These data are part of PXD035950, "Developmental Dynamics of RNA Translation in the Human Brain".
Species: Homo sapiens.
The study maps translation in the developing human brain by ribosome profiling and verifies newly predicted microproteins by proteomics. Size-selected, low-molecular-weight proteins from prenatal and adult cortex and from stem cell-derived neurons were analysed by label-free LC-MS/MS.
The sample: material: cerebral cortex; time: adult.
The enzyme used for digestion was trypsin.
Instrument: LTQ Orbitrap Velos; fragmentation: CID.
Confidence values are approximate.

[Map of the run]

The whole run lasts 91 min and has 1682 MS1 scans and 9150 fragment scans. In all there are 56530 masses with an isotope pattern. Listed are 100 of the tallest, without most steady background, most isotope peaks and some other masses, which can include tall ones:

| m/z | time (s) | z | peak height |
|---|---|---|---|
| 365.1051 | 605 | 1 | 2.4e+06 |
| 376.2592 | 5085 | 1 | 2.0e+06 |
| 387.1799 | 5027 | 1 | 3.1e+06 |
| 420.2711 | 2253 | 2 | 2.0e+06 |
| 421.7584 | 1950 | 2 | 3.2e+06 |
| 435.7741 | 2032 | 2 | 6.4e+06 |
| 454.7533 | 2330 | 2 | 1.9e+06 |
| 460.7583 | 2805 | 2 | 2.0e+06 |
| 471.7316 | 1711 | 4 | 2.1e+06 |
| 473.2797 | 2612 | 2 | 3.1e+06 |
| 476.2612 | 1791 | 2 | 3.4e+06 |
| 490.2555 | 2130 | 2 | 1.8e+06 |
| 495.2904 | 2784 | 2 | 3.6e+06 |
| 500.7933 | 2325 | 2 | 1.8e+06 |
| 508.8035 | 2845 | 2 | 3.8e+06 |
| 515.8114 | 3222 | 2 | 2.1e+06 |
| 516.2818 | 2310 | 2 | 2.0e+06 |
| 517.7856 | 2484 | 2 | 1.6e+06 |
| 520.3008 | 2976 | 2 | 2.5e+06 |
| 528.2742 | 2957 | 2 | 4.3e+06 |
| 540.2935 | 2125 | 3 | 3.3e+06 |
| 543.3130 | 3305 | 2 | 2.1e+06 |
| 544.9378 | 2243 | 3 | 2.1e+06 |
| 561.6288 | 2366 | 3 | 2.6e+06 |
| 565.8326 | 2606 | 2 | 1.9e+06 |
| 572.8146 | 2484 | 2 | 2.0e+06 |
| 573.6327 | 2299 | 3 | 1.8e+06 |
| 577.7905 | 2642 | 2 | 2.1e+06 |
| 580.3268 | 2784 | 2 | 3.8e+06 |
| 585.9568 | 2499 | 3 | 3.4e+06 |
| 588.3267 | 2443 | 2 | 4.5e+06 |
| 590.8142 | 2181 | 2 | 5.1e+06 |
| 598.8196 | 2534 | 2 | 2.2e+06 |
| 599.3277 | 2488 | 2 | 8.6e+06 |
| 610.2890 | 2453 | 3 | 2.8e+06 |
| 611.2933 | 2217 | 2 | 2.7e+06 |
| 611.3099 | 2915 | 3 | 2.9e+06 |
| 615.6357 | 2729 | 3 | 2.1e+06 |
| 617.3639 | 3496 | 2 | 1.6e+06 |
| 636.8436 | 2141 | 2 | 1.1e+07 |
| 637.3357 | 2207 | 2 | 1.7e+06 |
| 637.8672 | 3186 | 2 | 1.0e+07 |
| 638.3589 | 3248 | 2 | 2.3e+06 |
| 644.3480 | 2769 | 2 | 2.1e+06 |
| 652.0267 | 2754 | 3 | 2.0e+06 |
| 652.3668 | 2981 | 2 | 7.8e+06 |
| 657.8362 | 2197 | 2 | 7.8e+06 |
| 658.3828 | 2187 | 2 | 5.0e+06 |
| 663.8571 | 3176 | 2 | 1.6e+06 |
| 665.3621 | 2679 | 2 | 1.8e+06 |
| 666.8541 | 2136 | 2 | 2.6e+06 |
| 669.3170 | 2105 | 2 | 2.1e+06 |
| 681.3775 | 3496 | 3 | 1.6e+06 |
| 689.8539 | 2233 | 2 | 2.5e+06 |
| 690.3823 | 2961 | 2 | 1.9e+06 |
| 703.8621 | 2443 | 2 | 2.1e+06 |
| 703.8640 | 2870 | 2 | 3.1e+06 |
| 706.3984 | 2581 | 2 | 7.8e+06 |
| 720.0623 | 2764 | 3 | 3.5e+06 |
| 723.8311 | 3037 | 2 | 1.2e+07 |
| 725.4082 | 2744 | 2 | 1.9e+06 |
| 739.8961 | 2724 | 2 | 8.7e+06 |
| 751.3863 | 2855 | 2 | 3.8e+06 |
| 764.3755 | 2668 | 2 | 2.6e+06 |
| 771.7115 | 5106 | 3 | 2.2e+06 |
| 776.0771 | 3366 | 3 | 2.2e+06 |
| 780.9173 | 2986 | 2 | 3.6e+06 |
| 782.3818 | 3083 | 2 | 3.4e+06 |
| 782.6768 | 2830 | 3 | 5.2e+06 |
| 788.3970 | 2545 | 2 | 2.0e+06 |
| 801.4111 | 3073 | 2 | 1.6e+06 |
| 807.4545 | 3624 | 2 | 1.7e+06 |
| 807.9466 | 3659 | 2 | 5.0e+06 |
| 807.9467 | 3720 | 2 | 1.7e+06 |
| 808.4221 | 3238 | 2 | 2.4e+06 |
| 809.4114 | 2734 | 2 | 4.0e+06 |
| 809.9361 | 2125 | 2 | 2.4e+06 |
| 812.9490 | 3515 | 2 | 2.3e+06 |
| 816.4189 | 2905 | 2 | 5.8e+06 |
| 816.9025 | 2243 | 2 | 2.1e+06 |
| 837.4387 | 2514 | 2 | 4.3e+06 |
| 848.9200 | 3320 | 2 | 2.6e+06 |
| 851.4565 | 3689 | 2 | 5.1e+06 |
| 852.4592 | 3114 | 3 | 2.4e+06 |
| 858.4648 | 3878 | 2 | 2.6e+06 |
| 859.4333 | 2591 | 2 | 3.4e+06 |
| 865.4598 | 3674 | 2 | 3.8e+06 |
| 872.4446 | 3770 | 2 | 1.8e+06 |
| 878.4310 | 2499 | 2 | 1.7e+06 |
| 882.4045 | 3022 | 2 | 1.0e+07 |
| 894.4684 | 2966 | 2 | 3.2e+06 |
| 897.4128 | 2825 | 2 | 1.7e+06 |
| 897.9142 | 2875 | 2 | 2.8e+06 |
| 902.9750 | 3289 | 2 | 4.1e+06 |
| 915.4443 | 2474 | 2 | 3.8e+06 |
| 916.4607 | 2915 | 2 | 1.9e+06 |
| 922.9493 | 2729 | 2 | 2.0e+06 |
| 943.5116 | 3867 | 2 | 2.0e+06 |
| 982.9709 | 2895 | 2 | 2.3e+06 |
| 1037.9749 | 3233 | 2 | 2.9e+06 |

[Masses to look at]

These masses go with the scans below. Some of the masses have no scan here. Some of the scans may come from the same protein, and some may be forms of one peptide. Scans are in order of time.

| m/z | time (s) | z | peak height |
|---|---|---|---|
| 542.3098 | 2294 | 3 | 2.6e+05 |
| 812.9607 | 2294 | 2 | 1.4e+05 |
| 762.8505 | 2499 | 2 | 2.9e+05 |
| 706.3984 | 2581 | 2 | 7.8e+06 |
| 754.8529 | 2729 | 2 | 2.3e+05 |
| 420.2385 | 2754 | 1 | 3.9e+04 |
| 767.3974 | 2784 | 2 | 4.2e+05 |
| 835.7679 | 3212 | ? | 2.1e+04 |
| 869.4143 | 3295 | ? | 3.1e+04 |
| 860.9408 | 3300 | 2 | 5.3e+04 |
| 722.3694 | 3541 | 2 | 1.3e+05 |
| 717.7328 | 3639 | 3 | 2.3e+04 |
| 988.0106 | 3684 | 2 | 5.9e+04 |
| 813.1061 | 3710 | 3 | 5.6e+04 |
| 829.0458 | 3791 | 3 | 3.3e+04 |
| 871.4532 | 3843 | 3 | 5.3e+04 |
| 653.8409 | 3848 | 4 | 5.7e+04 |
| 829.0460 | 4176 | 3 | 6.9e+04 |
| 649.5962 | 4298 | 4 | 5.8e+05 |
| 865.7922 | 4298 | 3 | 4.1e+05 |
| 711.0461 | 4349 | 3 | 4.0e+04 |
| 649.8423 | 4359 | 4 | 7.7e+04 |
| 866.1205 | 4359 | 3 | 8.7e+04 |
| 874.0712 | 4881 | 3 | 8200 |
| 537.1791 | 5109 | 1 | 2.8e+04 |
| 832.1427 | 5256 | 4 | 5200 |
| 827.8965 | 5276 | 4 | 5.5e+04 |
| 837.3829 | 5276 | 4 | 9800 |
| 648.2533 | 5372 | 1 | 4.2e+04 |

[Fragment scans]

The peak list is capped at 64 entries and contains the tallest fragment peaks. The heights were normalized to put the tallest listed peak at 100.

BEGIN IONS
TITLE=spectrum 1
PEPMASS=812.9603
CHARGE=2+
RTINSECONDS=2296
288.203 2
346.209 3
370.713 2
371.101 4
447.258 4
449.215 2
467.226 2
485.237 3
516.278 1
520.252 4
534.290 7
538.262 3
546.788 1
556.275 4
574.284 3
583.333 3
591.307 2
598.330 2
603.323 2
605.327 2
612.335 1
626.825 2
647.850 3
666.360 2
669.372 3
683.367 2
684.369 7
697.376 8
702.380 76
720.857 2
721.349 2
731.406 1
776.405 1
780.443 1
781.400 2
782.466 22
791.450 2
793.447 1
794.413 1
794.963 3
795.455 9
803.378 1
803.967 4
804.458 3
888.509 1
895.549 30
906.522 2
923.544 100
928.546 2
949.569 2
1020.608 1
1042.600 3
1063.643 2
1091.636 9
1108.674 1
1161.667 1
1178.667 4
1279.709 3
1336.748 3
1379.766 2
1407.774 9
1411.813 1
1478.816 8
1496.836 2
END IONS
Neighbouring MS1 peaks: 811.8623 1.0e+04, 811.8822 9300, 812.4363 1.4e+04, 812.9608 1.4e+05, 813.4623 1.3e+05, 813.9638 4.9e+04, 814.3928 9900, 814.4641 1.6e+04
Peak labels: y4 346.209, y5 447.258, int(PASTGA) 485.237, y6-H2O 516.278, y6 534.290, b6 583.333, y7 605.327, y14-NH3^2+ 669.372, y8-H2O 684.369, b7 697.376, y8 702.380, a9 895.549, b9-NH3 906.522, b9 923.544, y10 928.546, y11 1042.600, a11 1063.643, b11 1091.636, b12 1178.667, b13 1279.709, b14 1336.748, b15 1407.774, b16 1478.816
Leading candidate: GRGALQNIIPASTGAAK
Assignment confidence: 99%
Other contenders: none
Protein: Glyceraldehyde-3-phosphate dehydrogenase (GAPDH, P04406)

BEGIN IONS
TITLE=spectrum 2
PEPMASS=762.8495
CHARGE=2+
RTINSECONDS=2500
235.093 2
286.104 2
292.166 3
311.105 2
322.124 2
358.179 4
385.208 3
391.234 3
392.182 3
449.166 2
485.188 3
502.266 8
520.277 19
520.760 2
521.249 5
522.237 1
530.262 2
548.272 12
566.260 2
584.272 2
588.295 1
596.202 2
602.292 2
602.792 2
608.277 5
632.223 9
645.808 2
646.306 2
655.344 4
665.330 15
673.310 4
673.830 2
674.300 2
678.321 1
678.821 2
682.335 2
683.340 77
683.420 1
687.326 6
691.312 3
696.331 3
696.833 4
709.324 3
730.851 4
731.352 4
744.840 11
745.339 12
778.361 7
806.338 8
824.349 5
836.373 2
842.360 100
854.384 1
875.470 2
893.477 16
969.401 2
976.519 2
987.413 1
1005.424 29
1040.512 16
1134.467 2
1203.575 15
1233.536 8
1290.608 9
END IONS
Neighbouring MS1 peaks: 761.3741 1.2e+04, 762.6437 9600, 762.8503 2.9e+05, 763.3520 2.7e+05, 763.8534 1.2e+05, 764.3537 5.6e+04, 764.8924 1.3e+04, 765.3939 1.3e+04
Peak labels: y2 235.093, b2 292.166, int(M(ox)Y) 311.105, y3 322.124, int(PIM(ox)) 358.179, b3 391.234, int(VEY) 392.182, y4 485.188, b4-H2O 502.266, b4 520.277, b8^2+ 520.760, b9^2+ 602.292, b9^2+ iso1 602.792, int(PIM(ox)YS) 608.277, y5 632.223, b10^2+ 645.808, b10^2+ iso1 646.306, a5 655.344, b5-H2O 665.330, b5 683.340, b11-H2O^2+ 687.326, b11^2+ 696.331, b11^2+ iso1 696.833, int(PIM(ox)YST) 709.324, precursor-CH4SO^2+ 730.851, precursor-CH4SO^2+ iso1 731.352, y7-CH4SO 778.361, y7-H2O 824.349, y7 842.360, b7-H2O 875.470, b7 893.477, b8-CH4SO 976.519, y8-H2O 987.413, y8 1005.424, b8 1040.512, y9 1134.467, b9 1203.575, y10 1233.536, b10 1290.608
Leading candidate: YKVEYPIM(ox)YSTD
Assignment confidence: 99%
Other contenders: none
Protein: Glutathione S-transferase 3, mitochondrial (MGST3, O14880)

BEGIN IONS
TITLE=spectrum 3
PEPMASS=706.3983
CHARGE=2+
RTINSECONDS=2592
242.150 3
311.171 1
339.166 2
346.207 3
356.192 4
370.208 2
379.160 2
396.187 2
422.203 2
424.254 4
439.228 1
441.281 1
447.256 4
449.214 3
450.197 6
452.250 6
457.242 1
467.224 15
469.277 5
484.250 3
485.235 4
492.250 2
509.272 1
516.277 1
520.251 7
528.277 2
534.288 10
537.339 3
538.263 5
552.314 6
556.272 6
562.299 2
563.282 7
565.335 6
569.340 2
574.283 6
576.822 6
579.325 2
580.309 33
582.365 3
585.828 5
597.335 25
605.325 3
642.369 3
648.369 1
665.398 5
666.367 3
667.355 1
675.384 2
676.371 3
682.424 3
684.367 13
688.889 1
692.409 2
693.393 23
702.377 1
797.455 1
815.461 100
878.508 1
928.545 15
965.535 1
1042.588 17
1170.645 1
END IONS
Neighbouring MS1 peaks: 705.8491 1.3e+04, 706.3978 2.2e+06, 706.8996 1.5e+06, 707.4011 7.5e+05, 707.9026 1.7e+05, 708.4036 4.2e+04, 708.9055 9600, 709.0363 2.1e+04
Against scan 1, the neutral mass is about 213.12 Da lighter. Shared peaks include that scan's y4, y5, y6, y7, y8, y10 and y11. Shifted by that mass: scan 1's b6 to 370.208 (b4 here), b7 to 484.250 (b5 here), b11 to 878.508 (b9 here), b12 to 965.535 (b10 here).
Peak labels: b3 242.150, y4 346.207, int(LQN) 356.192, b4 370.208, y5 447.256, b5-NH3 467.224, int(LQNI) 469.277, b5 484.250, int(PASTGA) 485.235, y6-H2O 516.277, y6 534.288, a6 569.340, y12-H2O^2+ 576.822, b6-H2O 579.325, b6-NH3 580.309, y12^2+ 585.828, b6 597.335, y7 605.325, y13^2+ 642.369, y8-H2O 684.367, b7-H2O 692.409, b7-NH3 693.393, y8 702.377, y9-H2O 797.455, y9 815.461, b9 878.508, y10 928.545, b10 965.535, y11 1042.588, y12 1170.645
Leading candidate: GALQNIIPASTGAAK
Assignment confidence: 99%
Other contenders: none
Protein: Glyceraldehyde-3-phosphate dehydrogenase (GAPDH, P04406)

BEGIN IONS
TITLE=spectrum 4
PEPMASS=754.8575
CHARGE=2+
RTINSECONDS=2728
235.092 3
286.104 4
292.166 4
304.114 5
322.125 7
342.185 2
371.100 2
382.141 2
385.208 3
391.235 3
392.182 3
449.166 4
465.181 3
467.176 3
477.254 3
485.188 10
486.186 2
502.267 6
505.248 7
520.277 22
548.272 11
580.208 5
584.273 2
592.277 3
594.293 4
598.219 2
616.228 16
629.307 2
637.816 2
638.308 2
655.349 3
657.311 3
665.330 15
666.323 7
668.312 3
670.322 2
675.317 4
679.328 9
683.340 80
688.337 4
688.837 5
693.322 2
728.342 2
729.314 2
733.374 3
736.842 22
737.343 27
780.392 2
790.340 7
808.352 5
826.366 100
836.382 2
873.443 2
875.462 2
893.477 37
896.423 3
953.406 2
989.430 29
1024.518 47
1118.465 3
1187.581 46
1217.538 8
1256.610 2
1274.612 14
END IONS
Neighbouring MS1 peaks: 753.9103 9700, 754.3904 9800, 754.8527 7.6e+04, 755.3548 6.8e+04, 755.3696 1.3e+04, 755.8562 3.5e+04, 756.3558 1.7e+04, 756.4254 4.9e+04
Compared with scan 2, this peptide measures about 15.98 Da lighter. The peaks in common include that scan's b2, b3, b4, b5, b7, y2, y3 and y4. Shifted by that mass, divided by the ion's charge: that scan's b8 to 1024.518, b9 to 1187.581, b9^2+ to 594.293, b10 to 1274.612, b10^2+ to 637.816.
Peak labels: y2 235.092, b2 292.166, y3-H2O 304.114, y3 322.125, int(PIM) 342.185, int(MYS) 382.141, b3 391.235, int(VEY) 392.182, y4-H2O 467.176, y4 485.188, b4-H2O 502.267, int(YPIM) 505.248, b4 520.277, int(PIMYS) 592.277, b9^2+ 594.293, y5-H2O 598.219, y5 616.228, b10^2+ 637.816, a5 655.349, b5-H2O 665.330, b11-H2O^2+ 679.328, b5 683.340, b11^2+ 688.337, b11^2+ iso1 688.837, y6 729.314, b6 780.392, y7-H2O 808.352, y7 826.366, b7-H2O 875.462, b7 893.477, y8 989.430, b8 1024.518, y9 1118.465, b9 1187.581, y10 1217.538, b10-H2O 1256.610, b10 1274.612
Leading candidate: YKVEYPIMYSTD
Assignment confidence: 90%
Other contenders: none
Protein: Glutathione S-transferase 3, mitochondrial (MGST3, O14880)

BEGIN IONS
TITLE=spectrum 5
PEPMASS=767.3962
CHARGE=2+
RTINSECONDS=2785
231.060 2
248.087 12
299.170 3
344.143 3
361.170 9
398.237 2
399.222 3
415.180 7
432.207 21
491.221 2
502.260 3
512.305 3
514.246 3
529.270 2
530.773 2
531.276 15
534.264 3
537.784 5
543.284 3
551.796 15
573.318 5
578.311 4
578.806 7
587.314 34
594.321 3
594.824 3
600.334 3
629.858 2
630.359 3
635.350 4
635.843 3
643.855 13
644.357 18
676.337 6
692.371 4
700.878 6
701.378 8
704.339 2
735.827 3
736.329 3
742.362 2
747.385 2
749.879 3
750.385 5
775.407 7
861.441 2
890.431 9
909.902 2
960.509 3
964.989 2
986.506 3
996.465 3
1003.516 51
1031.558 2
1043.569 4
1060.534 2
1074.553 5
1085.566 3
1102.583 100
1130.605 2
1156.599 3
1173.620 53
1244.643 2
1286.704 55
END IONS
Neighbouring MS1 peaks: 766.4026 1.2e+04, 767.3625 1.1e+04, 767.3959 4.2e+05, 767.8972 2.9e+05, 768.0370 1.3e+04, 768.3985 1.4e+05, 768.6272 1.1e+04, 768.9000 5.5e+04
Peak labels: y2-NH3 231.060, y2 248.087, int(AIN) 299.170, y3-NH3 344.143, y3 361.170, int(VAIN) 398.237, int(DIVA) 399.222, y4-NH3 415.180, y4 432.207, b5 491.221, b10^2+ 502.260, y5-NH3 514.246, y5 531.276, b11-NH3^2+ 543.284, b11^2+ 551.796, b12-H2O^2+ 578.311, b12-NH3^2+ 578.806, b12^2+ 587.314, b13^2+ 643.855, y6 644.357, b7 676.337, b14^2+ 700.878, b14^2+ iso1 701.378, y7-NH3 742.362, b8 775.407, b9 890.431, b10 1003.516, y10 1043.569, b11-NH3 1085.566, b11 1102.583, y11 1130.605, b12-NH3 1156.599, b12 1173.620, y12 1244.643, b13 1286.704
Leading candidate: AAFNSGKVDIVAIND
Assignment confidence: 99%
Other contenders: none
Protein: Glyceraldehyde-3-phosphate dehydrogenase (GAPDH, P04406)

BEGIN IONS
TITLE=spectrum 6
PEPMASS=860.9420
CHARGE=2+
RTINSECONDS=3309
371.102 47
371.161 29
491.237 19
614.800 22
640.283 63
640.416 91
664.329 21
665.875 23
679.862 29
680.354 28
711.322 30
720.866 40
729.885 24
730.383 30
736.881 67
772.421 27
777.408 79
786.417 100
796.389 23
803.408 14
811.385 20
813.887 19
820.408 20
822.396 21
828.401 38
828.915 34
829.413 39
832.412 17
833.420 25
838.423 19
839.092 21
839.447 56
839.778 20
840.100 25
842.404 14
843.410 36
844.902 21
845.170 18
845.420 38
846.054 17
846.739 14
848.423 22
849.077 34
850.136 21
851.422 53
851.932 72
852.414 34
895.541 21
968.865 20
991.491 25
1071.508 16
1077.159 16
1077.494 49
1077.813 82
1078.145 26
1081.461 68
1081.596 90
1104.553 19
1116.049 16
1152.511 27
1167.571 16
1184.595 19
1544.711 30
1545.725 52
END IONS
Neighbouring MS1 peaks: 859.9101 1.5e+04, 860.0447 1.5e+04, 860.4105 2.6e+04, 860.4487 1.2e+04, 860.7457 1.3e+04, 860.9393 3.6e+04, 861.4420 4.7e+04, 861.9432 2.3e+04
Peak labels: int(PM(ox)FV) 491.237, y5 640.283, b6 640.416, y6 711.322, b14^2+ 736.881, b15-H2O^2+ 777.408, b15^2+ 786.417, precursor-H2O^2+ 851.932, precursor-NH3^2+ 852.414, b9 895.541, y10 1081.461, b11 1081.596, y11 1152.511
Leading candidate: RVIISAPSADAPM(ox)FVM
Assignment confidence: 85%
Other contenders: none
Protein: Glyceraldehyde-3-phosphate dehydrogenase (GAPDH, P04406)

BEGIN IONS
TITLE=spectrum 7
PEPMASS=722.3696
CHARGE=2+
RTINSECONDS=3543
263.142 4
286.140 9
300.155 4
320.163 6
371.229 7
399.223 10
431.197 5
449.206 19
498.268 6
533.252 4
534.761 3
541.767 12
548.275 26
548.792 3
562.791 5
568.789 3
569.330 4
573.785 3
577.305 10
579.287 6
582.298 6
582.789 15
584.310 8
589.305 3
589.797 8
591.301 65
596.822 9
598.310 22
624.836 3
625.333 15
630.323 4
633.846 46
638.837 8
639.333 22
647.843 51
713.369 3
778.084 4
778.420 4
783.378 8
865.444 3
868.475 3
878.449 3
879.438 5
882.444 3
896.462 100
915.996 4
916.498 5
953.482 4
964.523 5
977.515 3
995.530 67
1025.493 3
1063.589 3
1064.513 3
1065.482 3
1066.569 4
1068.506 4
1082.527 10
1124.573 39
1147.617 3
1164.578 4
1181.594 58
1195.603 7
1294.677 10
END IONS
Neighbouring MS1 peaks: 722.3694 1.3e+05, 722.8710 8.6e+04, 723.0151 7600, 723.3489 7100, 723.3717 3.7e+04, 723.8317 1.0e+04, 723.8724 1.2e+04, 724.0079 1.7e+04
Peak labels: y2 263.142, int(VEG) 286.140, int(EGL) 300.155, y3 320.163, int(GIVE) 399.223, y4-H2O 431.197, y4 449.206, b9^2+ 498.268, y5 548.275, b10^2+ 562.791, b5 579.287, b11-H2O^2+ 582.298, b11-NH3^2+ 582.789, b11^2+ 591.301, b12-H2O^2+ 638.837, b12-NH3^2+ 639.333, b12^2+ 647.843, precursor-H2O^2+ 713.369, b7 783.378, y8 865.444, b8-H2O 878.449, b8-NH3 879.438, b8 896.462, b9-H2O 977.515, b9 995.530, b10 1124.573, b11-NH3 1164.578, b11 1181.594, b12 1294.677
Leading candidate: VIHDNFGIVEGLM
Assignment confidence: 99%
Other contenders: none
Protein: Glyceraldehyde-3-phosphate dehydrogenase (GAPDH, P04406)

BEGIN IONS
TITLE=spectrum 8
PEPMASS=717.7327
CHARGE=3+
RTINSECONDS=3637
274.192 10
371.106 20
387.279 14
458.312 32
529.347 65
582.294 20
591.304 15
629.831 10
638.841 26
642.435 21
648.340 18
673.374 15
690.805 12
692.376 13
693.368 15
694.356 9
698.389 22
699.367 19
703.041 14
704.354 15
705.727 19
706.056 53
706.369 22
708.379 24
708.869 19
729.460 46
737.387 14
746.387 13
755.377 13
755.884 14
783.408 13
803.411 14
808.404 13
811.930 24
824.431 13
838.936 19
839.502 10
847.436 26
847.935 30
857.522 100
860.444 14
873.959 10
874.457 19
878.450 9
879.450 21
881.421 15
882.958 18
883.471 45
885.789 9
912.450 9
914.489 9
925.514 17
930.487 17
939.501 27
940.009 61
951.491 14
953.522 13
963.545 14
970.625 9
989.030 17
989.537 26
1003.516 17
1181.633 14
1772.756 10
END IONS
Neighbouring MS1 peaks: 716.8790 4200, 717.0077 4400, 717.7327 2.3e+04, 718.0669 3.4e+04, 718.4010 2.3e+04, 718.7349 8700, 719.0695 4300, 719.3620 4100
Peak labels: y2 274.192, y3 387.279, y4 458.312, y5 529.347, b10-H2O^2+ 582.294, b10^2+ 591.304, b11-H2O^2+ 638.841, y6 642.435, b6-H2O 698.389, b6-NH3 699.367, y7 729.460, b13-H2O^2+ 746.387, b13^2+ 755.377, b13^2+ iso1 755.884, b14-NH3^2+ 803.411, b14^2+ 811.930, b15-NH3^2+ 838.936, y8-H2O 839.502, b15^2+ 847.436, b15^2+ iso1 847.935, y8 857.522, b16-H2O^2+ 873.959, b16-NH3^2+ 874.457, b7 879.450, b16^2+ 882.958, b17-H2O^2+ 930.487, b17^2+ 939.501, b18^2+ 989.030, b18^2+ iso1 989.537
Leading candidate: Q(deam)YKPVVYSNTIQSLAAIVR
Assignment confidence: 75%
Other contenders: QYKPVVYSN(deam)TIQSLAAIVR (10%)
Protein: Guanine nucleotide-binding protein G(o) subunit alpha (GNAO1, P09471)

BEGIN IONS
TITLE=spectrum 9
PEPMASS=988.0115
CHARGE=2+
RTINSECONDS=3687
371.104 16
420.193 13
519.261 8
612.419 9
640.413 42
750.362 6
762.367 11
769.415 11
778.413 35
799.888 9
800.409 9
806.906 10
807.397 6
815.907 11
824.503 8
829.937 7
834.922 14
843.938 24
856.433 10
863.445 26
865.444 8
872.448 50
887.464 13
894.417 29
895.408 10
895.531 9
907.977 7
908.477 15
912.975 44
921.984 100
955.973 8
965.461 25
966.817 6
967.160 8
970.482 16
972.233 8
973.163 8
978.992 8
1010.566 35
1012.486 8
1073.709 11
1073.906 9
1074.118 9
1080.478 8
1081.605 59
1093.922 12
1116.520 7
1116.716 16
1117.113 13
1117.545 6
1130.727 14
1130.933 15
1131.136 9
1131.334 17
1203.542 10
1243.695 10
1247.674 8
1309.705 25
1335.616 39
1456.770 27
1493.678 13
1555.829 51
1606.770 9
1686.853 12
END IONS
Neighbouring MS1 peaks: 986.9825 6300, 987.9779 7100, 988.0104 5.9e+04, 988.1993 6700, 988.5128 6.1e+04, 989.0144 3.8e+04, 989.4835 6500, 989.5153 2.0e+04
Compared with scan 6, the neutral mass is about 254.14 Da heavier. Recurring here: that scan's b6, b9 and b11. Shifted by that mass: that scan's y5 to 894.417 (y8 here), y6 to 965.461 (y9 here), y10 to 1335.616 (y13 here).
Peak labels: y4 420.193, y5 519.261, a6 612.419, b6 640.413, b15-H2O^2+ 769.415, b15^2+ 778.413, b8 824.503, b16-H2O^2+ 834.922, b16^2+ 843.938, b17-H2O^2+ 863.445, b17^2+ 872.448, y8 894.417, b9 895.531, b18-H2O^2+ 912.975, b18^2+ 921.984, y9 965.461, precursor-H2O^2+ 978.992, b10 1010.566, y10 1080.478, b11 1081.605, b13 1309.705, y13 1335.616, b14 1456.770, y15 1493.678, b15 1555.829, y16 1606.770, b16 1686.853
Leading candidate: RVIISAPSADAPMFVMGVN
Assignment confidence: 99%
Other contenders: none
Protein: Glyceraldehyde-3-phosphate dehydrogenase (GAPDH, P04406)

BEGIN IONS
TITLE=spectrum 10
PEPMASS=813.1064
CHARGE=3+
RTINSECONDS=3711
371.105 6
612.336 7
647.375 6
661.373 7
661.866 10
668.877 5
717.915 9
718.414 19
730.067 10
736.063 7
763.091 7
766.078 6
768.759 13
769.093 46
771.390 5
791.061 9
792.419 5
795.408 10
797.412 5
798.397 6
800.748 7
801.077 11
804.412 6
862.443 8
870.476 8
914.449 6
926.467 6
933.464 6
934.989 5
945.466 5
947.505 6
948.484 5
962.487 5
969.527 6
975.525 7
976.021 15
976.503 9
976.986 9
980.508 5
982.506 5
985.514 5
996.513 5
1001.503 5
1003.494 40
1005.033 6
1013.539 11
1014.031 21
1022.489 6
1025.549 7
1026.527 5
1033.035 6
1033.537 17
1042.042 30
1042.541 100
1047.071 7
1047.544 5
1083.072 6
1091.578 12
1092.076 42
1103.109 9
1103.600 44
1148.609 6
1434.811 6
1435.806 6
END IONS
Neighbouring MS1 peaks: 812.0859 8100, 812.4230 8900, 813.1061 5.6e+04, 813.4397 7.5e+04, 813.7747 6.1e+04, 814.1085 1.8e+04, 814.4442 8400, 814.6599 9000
Peak labels: b14^2+ 661.373, b15^2+ 717.915, y18-H2O^2+ 976.021, y18-NH3^2+ 976.503, y9 1003.494, y19-NH3^2+ 1005.033, y19^2+ 1013.539, y20-H2O^2+ 1033.035, y20-NH3^2+ 1033.537, y20^2+ 1042.042, y21-NH3^2+ 1083.072, y21^2+ 1091.578, b22^2+ 1103.109, b15 1434.811, b15 iso1 1435.806
Leading candidate: AALVGGTTMIIGHVLPDKETSLVD
Assignment confidence: 85%
Other contenders: none
Protein: Dihydropyrimidinase-related protein 5 (DPYSL5, Q9BPU6)

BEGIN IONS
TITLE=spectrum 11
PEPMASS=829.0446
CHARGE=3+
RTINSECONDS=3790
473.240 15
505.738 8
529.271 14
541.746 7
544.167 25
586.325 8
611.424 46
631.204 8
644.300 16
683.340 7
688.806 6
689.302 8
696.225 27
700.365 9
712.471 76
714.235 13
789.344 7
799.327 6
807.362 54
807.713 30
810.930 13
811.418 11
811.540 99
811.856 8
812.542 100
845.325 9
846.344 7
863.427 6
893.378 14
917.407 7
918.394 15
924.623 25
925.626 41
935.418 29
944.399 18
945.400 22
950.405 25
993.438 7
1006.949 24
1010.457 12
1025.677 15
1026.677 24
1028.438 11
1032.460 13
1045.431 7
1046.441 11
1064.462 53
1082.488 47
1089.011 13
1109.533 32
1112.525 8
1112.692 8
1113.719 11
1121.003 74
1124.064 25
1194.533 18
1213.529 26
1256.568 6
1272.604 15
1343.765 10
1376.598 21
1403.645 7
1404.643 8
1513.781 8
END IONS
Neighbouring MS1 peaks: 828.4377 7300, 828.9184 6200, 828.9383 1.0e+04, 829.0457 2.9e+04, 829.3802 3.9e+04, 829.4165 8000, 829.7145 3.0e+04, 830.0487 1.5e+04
Peak labels: b4 473.240, y5 529.271, y9^2+ 541.746, b5 586.325, y6 644.300, b6-NH3 683.340, y11^2+ 688.806, y11^2+ iso1 689.302, b6 700.365, y7-H2O 789.344, y7 807.362, precursor-CH4SO^3+ 807.713, y13^2+ 811.856, b7 863.427, y14^2+ 893.378, y8-H2O 917.407, y8-NH3 918.394, y8 935.418, y15^2+ 950.405, b8-NH3 993.438, y16^2+ 1006.949, b8 1010.457, y17-CH4SO^2+ 1032.460, y17^2+ 1064.462, y9 1082.488, b9 1109.533, y18^2+ 1121.003, y19^2+ 1194.533, y10 1213.529, b10 1272.604, y11 1376.598, b11 1403.645, b11 iso1 1404.643
Leading candidate: PFIDLNYM(ox)VYMFQYDSTHGK
Assignment confidence: 99%
Other contenders: none
Protein: Glyceraldehyde-3-phosphate dehydrogenase (GAPDH, P04406)

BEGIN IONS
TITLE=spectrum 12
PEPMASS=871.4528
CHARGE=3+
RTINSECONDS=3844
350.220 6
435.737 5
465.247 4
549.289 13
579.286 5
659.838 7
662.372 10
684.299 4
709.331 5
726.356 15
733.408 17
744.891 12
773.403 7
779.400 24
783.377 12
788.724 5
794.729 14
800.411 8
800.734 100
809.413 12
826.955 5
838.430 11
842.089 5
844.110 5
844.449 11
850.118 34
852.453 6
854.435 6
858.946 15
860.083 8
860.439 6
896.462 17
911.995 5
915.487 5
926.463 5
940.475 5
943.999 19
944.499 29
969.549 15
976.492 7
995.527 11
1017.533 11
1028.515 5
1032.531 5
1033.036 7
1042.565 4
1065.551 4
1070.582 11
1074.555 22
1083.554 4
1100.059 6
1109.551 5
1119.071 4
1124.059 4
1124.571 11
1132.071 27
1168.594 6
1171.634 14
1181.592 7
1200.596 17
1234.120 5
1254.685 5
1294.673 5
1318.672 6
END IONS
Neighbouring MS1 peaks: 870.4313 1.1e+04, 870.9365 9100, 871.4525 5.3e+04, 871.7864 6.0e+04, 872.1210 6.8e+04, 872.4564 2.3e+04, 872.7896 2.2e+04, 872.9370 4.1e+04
Compared with scan 7, this peptide measures about 1168.61 Da heavier. Shared peaks include scan 7's b5, b7, b8, b9, b10, b11 and b12.
Peak labels: b3 350.220, y8^2+ 435.737, b4 465.247, y5 549.289, b5 579.286, y12^2+ 659.838, y6 662.372, b6-NH3 709.331, b6 726.356, y7 733.408, y14^2+ 744.891, b7 783.377, y15-H2O^2+ 800.411, y22^3+ 800.734, y15^2+ 809.413, y23^3+ 838.430, precursor-CH4SO^3+ 850.118, y8-H2O 852.453, y16^2+ 858.946, b8 896.462, y18-CH4SO^2+ 911.995, y17^2+ 915.487, b17^2+ 940.475, y18^2+ 943.999, y18^2+ iso1 944.499, b9 995.527, y19^2+ 1017.533, b19^2+ 1032.531, b19^2+ iso1 1033.036, y20-H2O^2+ 1065.551, y10 1070.582, y20^2+ 1074.555, b10 1124.571, y21^2+ 1132.071, y22-CH4SO^2+ 1168.594, y11 1171.634, b11 1181.592, y22^2+ 1200.596, b12 1294.673, y12 1318.672
Leading candidate: VIHDNFGIVEGLM(ox)TTVHAITATQ(deam)K
Assignment confidence: 85%
Other contenders: none
Protein: Glyceraldehyde-3-phosphate dehydrogenase (GAPDH, P04406)

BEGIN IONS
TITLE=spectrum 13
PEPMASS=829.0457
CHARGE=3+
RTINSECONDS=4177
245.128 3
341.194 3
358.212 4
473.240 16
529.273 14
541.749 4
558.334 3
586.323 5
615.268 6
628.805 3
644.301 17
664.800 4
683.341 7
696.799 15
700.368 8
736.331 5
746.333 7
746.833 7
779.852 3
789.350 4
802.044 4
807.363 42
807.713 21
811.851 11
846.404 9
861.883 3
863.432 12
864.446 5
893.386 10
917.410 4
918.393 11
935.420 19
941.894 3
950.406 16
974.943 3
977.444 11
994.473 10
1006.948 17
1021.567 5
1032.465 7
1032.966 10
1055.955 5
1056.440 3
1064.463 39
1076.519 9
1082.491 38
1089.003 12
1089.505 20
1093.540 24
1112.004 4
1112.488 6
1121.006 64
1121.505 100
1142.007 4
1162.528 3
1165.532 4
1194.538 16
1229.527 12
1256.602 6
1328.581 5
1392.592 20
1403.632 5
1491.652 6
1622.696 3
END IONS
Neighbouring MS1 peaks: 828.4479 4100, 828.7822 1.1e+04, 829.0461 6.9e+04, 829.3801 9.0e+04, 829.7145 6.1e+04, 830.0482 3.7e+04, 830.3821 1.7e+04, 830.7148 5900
The same precursor as scan 11, but 6 min later. A modification may sit on another residue here, which would move the fragments between the two sites. Recurring here: that scan's y9^2+, y13^2+, y14^2+, y15^2+, y16^2+, y17^2+, y18^2+ and y19^2+.
Peak labels: b2 245.128, y3 341.194, b3 358.212, b4 473.240, y5 529.273, y9^2+ 541.749, b5 586.323, y10^2+ 615.268, y6 644.301, y11-CH4SO^2+ 664.800, b6-NH3 683.341, y11^2+ 696.799, b6 700.368, y12^2+ 746.333, y12^2+ iso1 746.833, y13-CH4SO^2+ 779.852, y7-H2O 789.350, y7 807.363, precursor-CH4SO^3+ 807.713, y13^2+ 811.851, b7-NH3 846.404, b7 863.432, y14^2+ 893.386, y8-H2O 917.410, y8-NH3 918.393, y8 935.420, y15-NH3^2+ 941.894, y15^2+ 950.406, y16-CH4SO^2+ 974.943, b8-NH3 977.444, b8 994.473, y16^2+ 1006.948, y17-CH4SO^2+ 1032.465, y17-CH4SO^2+ iso1 1032.966, y17-NH3^2+ 1055.955, y17^2+ 1064.463, b9-NH3 1076.519, y9 1082.491, y18-CH4SO^2+ 1089.003, y18-CH4SO^2+ iso1 1089.505, b9 1093.540, y18-H2O^2+ 1112.004, y18-NH3^2+ 1112.488, y18^2+ 1121.006, y18^2+ iso1 1121.505, y10-CH4SO 1165.532, y19^2+ 1194.538, y10 1229.527, b10 1256.602, y11 1392.592, b11 1403.632, y12 1491.652, y13 1622.696
Leading candidate: PFIDLNYMVYM(ox)FQYDSTHGK
Assignment confidence: 99%
Other contenders: none
Protein: Glyceraldehyde-3-phosphate dehydrogenase (GAPDH, P04406)

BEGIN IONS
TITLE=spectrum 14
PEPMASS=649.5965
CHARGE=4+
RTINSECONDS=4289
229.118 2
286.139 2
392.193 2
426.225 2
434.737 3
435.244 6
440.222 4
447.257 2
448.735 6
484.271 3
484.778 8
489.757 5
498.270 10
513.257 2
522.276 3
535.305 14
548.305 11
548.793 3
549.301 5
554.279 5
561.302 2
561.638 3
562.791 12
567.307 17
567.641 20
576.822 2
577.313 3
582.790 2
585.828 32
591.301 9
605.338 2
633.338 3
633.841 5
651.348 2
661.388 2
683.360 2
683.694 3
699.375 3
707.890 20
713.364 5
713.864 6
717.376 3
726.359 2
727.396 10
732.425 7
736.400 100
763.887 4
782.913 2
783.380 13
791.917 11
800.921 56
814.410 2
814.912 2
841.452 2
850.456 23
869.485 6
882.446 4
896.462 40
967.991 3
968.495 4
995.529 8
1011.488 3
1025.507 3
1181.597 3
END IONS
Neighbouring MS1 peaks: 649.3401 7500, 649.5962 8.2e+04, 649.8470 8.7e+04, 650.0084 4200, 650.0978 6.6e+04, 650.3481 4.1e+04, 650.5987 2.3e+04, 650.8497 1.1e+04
Relative to scan 7, the neutral mass is about 1151.63 Da heavier. The peaks in common include scan 7's b7, b8, b9, b9^2+, b10^2+, b11 and b11^2+.
Peak labels: int(VE) 229.118, int(VEG) 286.139, b7^2+ 392.193, y8^2+ 435.244, b8-NH3^2+ 440.222, y4 447.257, b8^2+ 448.735, y9^2+ 484.778, b9-NH3^2+ 489.757, b9^2+ 498.270, y10^2+ 535.305, y5 548.305, b10-NH3^2+ 554.279, b10^2+ 562.791, y16^3+ 567.307, y16^3+ iso1 567.641, y11-H2O^2+ 576.822, y11-NH3^2+ 577.313, b11-NH3^2+ 582.790, y11^2+ 585.828, b11^2+ 591.301, y12^2+ 651.348, y6 661.388, b19^3+ 683.360, b19^3+ iso1 683.694, y13-NH3^2+ 699.375, y13^2+ 707.890, b13^2+ 713.364, b13^2+ iso1 713.864, b6 726.359, y14-H2O^2+ 727.396, y7 732.425, y14^2+ 736.400, b14^2+ 763.887, b7 783.380, y15-H2O^2+ 791.917, y15^2+ 800.921, b15^2+ 814.410, b15^2+ iso1 814.912, y16-H2O^2+ 841.452, y16^2+ 850.456, y8 869.485, b8 896.462, b18^2+ 967.991, b18^2+ iso1 968.495, b9 995.529, b11 1181.597
Leading candidate: VIHDNFGIVEGLMTTVHAITATQK
Assignment confidence: 99%
Other contenders: none
Protein: Glyceraldehyde-3-phosphate dehydrogenase (GAPDH, P04406)

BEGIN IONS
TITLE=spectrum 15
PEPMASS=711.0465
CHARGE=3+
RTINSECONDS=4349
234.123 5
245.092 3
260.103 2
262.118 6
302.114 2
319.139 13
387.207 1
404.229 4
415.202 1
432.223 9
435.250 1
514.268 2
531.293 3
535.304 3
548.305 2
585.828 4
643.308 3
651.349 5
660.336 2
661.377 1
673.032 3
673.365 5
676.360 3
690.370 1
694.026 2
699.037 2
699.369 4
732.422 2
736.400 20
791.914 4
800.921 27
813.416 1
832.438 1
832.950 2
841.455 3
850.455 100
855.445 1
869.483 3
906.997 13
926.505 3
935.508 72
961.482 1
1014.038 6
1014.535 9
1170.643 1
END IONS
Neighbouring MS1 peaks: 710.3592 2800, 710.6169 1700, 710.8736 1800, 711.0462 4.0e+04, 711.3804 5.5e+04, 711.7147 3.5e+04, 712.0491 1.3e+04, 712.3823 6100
Against scan 14, the neutral mass is about 464.24 Da lighter. Shared peaks include scan 14's y8, y8^2+, y10^2+, y11^2+, y12^2+, y14^2+, y15^2+ and y16^2+. Moved by the same mass: scan 14's b6 to 262.118 (b2 here), b7 to 319.139 (b3 here), b8 to 432.223 (b4 here), b9 to 531.293 (b5 here).
Peak labels: a2 234.123, b2-NH3 245.092, b2 262.118, b3-NH3 302.114, b3 319.139, a4 404.229, b4-NH3 415.202, b4 432.223, y8^2+ 435.250, b5-NH3 514.268, b5 531.293, y10^2+ 535.304, y5 548.305, y11^2+ 585.828, b6-NH3 643.308, y12^2+ 651.349, b6 660.336, y19^3+ 673.032, y19^3+ iso1 673.365, y13-NH3^2+ 699.369, y7 732.422, y14^2+ 736.400, y15-H2O^2+ 791.914, y15^2+ 800.921, b8-NH3 813.416, y16-H2O^2+ 841.455, y16^2+ 850.455, y8 869.483, y17^2+ 906.997, y18-H2O^2+ 926.505, y18^2+ 935.508, b9 961.482, y11 1170.643
Leading candidate: NFGIVEGLMTTVHAITATQK
Assignment confidence: 99%
Other contenders: none
Protein: Glyceraldehyde-3-phosphate dehydrogenase (GAPDH, P04406)

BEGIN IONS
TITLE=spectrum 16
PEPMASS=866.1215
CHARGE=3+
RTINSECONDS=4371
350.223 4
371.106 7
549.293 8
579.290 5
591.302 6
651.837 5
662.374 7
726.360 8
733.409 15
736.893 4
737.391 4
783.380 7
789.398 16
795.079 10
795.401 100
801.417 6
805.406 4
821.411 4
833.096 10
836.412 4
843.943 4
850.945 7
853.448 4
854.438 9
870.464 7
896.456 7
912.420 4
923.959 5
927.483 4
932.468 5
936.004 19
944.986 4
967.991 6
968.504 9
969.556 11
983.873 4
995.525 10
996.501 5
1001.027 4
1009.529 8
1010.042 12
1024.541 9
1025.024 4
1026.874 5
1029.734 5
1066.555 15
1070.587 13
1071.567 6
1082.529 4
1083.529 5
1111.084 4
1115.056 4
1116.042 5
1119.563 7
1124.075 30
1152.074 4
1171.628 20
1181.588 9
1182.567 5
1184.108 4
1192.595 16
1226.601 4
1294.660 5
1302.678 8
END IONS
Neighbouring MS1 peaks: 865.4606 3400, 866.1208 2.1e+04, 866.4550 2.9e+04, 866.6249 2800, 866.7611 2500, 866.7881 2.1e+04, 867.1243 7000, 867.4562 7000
Against scan 14, this peptide measures about 0.99 Da heavier. Recurring here: that scan's b6, b7, b8, b9, b11, b11^2+ and b18^2+. Shifted by that mass, divided by the ion's charge: that scan's y5 to 549.293, y6 to 662.374, y7 to 733.409, y8 to 870.464, y12^2+ to 651.837.
Peak labels: b3 350.223, y5 549.293, b5 579.290, b11^2+ 591.302, y12^2+ 651.837, y6 662.374, b6 726.360, y7 733.409, y14^2+ 736.893, y14^2+ iso1 737.391, b7 783.380, y22^3+ 795.401, y15^2+ 801.417, b15-H2O^2+ 805.406, y23^3+ 833.096, y16^2+ 850.945, y8-NH3 853.448, y8 870.464, b8 896.456, b17-NH3^2+ 923.959, y18-NH3^2+ 927.483, b17^2+ 932.468, y18^2+ 936.004, b18^2+ 967.991, b9 995.525, y19-NH3^2+ 1001.027, y19^2+ 1009.529, b19^2+ 1024.541, y20^2+ 1066.555, y10 1070.587, y21-H2O^2+ 1115.056, y21^2+ 1124.075, b22-H2O^2+ 1152.074, y11 1171.628, b11 1181.588, y22-NH3^2+ 1184.108, y22^2+ 1192.595, b12 1294.660, y12 1302.678
Leading candidate: VIHDNFGIVEGLMTTVHAITATQ(deam)K
Assignment confidence: 90%
Other contenders: none
Protein: Glyceraldehyde-3-phosphate dehydrogenase (GAPDH, P04406)

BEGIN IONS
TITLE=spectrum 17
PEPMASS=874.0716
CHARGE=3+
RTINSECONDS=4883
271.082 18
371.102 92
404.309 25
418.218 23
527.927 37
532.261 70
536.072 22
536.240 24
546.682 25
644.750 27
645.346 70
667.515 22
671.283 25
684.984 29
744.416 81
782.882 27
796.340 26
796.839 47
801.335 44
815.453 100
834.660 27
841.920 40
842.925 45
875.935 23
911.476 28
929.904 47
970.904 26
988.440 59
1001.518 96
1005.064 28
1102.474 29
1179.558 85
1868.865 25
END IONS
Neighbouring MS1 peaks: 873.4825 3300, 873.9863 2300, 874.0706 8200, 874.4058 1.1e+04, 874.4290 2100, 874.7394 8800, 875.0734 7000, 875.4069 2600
Peak labels: y3 418.218, y4 532.261, y5 645.346, y6 744.416, b14-H2O^2+ 801.335, y7 815.453, b16-H2O^2+ 929.904, b17^2+ 988.440, y8 1001.518, y20^2+ 1179.558
Leading candidate: DM(ox)SGTM(ox)GFNEFKELWAVLNGWR
Assignment confidence: 90%
Other contenders: none
Protein: Sorcin (SRI, P30626)

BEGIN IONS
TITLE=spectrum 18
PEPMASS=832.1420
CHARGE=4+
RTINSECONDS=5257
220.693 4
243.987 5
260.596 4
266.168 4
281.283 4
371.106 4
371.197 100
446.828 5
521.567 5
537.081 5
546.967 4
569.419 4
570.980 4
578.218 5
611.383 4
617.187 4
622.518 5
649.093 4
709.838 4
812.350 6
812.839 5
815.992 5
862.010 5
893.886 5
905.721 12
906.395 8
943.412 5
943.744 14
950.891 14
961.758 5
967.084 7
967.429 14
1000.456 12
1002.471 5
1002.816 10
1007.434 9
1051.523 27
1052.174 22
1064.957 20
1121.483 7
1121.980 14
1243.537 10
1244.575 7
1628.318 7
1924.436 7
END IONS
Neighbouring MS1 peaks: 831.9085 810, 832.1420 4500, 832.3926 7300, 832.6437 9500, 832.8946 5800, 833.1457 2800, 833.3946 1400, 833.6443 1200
Peak labels: b6 611.383, y13^2+ 812.350, y14^2+ 893.886, y22^3+ 905.721, y23^3+ 943.412, y23^3+ iso1 943.744, y15^2+ 950.891, y24^3+ 967.084, y16^2+ 1007.434, y17^2+ 1064.957, y18^2+ 1121.483, y18^2+ iso1 1121.980, y20^2+ 1243.537
Leading candidate: VDIVAINDPFIDLNYMVYM(ox)FQ(deam)YDSTHGK
Assignment confidence: 60%
Other contenders: VDIVAINDPFIDLNYM(ox)VYMFQ(deam)YDSTHGK (15%)
Protein: Glyceraldehyde-3-phosphate dehydrogenase (GAPDH, P04406), if the peptide is right

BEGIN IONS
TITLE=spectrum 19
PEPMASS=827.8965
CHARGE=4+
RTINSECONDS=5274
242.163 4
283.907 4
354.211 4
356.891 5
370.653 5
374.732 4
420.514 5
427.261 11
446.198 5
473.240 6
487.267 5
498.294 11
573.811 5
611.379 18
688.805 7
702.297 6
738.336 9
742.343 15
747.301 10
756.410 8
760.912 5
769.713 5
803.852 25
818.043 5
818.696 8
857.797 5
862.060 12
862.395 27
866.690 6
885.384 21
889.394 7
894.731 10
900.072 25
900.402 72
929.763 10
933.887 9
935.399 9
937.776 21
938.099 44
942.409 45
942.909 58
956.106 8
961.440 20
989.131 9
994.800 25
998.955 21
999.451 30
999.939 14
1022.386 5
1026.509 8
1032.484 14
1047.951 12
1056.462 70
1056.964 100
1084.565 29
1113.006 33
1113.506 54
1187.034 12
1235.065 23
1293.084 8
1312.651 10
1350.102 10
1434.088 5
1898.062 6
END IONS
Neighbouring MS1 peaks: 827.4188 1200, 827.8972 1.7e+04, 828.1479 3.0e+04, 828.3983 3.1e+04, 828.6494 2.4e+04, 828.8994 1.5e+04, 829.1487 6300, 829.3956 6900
Peak labels: b4 427.261, int(DPFI) 473.240, b5 498.294, b6 611.379, y11^2+ 688.805, y12^2+ 738.336, y18^3+ 742.343, y13^2+ 803.852, y21^3+ 862.060, y21^3+ iso1 862.395, y14^2+ 885.384, y22^3+ 900.072, y22^3+ iso1 900.402, y15-NH3^2+ 933.887, y23^3+ 937.776, y15^2+ 942.409, y15^2+ iso1 942.909, y24^3+ 961.440, y16^2+ 998.955, y16^2+ iso1 999.451, y17-NH3^2+ 1047.951, y17^2+ 1056.462, y17^2+ iso1 1056.964, b10 1084.565, y18^2+ 1113.006, y18^2+ iso1 1113.506, y20^2+ 1235.065
Leading candidate: VDIVAINDPFIDLNYMVYMFQYDSTHGK
Assignment confidence: 90%
Other contenders: none
Protein: Glyceraldehyde-3-phosphate dehydrogenase (GAPDH, P04406)

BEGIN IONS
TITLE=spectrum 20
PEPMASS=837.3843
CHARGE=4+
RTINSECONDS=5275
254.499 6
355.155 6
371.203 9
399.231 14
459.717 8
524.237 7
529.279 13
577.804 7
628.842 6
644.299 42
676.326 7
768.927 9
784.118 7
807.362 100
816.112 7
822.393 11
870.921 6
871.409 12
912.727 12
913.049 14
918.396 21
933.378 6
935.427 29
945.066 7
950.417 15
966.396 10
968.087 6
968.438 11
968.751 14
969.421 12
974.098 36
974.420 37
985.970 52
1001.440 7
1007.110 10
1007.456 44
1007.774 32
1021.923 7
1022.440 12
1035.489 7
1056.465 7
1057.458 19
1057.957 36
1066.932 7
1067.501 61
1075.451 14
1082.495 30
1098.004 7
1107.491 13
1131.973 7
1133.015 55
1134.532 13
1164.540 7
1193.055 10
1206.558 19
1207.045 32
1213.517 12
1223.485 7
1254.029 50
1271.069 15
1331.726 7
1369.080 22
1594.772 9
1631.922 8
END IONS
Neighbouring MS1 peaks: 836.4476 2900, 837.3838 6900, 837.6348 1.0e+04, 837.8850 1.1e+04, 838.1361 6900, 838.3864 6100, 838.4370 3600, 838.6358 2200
Peak labels: y5 529.279, y6 644.299, y7 807.362, y22^3+ 912.727, y8-NH3 918.396, y8 935.427, y23^3+ 950.417, y24^3+ 974.098, y25^3+ 1007.110, y17-NH3^2+ 1066.932, y17^2+ 1075.451, y9 1082.495, y18^2+ 1131.973, y10 1213.517, y20^2+ 1254.029
Leading candidate: VDIVAINDPFIDLNYMVYMFQYDSTHGK plus a calcium ion in place of two protons (+37.947 Da), site not determined
Assignment confidence: 40%
Other contenders: none
Protein: Glyceraldehyde-3-phosphate dehydrogenase (GAPDH, P04406), if the peptide is right

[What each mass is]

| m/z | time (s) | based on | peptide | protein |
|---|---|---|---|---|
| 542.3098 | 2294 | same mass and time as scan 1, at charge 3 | GRGALQNIIPASTGAAK | GAPDH |
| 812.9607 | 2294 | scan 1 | GRGALQNIIPASTGAAK | GAPDH |
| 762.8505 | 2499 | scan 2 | YKVEYPIM(ox)YSTD | MGST3 |
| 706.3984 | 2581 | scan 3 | GALQNIIPASTGAAK | GAPDH |
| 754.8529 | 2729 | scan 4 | YKVEYPIMYSTD | MGST3 |
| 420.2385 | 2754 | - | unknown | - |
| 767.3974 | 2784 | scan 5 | AAFNSGKVDIVAIND | GAPDH |
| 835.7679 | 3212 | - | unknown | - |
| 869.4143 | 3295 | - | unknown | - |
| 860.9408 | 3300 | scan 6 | RVIISAPSADAPM(ox)FVM | GAPDH |
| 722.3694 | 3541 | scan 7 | VIHDNFGIVEGLM | GAPDH |
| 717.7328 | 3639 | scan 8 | Q(deam)YKPVVYSNTIQSLAAIVR (site uncertain) | GNAO1 |
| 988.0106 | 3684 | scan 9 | RVIISAPSADAPMFVMGVN | GAPDH |
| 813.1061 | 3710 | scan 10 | AALVGGTTMIIGHVLPDKETSLVD | DPYSL5 |
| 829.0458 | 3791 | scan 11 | PFIDLNYM(ox)VYMFQYDSTHGK | GAPDH |
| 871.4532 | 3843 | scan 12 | VIHDNFGIVEGLM(ox)TTVHAITATQ(deam)K | GAPDH |
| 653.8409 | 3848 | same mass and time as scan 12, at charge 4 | VIHDNFGIVEGLM(ox)TTVHAITATQ(deam)K | GAPDH |
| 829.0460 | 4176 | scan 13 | PFIDLNYMVYM(ox)FQYDSTHGK | GAPDH |
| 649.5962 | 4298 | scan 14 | VIHDNFGIVEGLMTTVHAITATQK | GAPDH |
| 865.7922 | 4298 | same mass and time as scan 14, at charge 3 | VIHDNFGIVEGLMTTVHAITATQK | GAPDH |
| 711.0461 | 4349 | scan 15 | NFGIVEGLMTTVHAITATQK | GAPDH |
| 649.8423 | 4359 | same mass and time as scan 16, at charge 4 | VIHDNFGIVEGLMTTVHAITATQ(deam)K | GAPDH |
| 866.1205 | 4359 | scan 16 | VIHDNFGIVEGLMTTVHAITATQ(deam)K | GAPDH |
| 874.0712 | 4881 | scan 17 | DM(ox)SGTM(ox)GFNEFKELWAVLNGWR | SRI |
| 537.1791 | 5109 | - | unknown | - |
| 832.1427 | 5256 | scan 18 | VDIVAINDPFIDLNYMVYM(ox)FQ(deam)YDSTHGK (uncertain) | GAPDH, if the peptide is right |
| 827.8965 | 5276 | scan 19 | VDIVAINDPFIDLNYMVYMFQYDSTHGK | GAPDH |
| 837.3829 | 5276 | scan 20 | VDIVAINDPFIDLNYMVYMFQYDSTHGK + a calcium ion in place of two protons (+37.947 Da) (site open) (only a guess) | GAPDH, if the peptide is right |
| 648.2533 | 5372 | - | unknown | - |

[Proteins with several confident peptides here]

- Scans 1, 3, 5, 6, 7, 9, 11, 12, 13, 14, 15, 16 and 19: 10 peptides of Glyceraldehyde-3-phosphate dehydrogenase (GAPDH, P04406). These scans cover residues 21-55, 118-136, 163-186 and 199-215 of its 335 residues. Scans 18 and 20 may belong here too.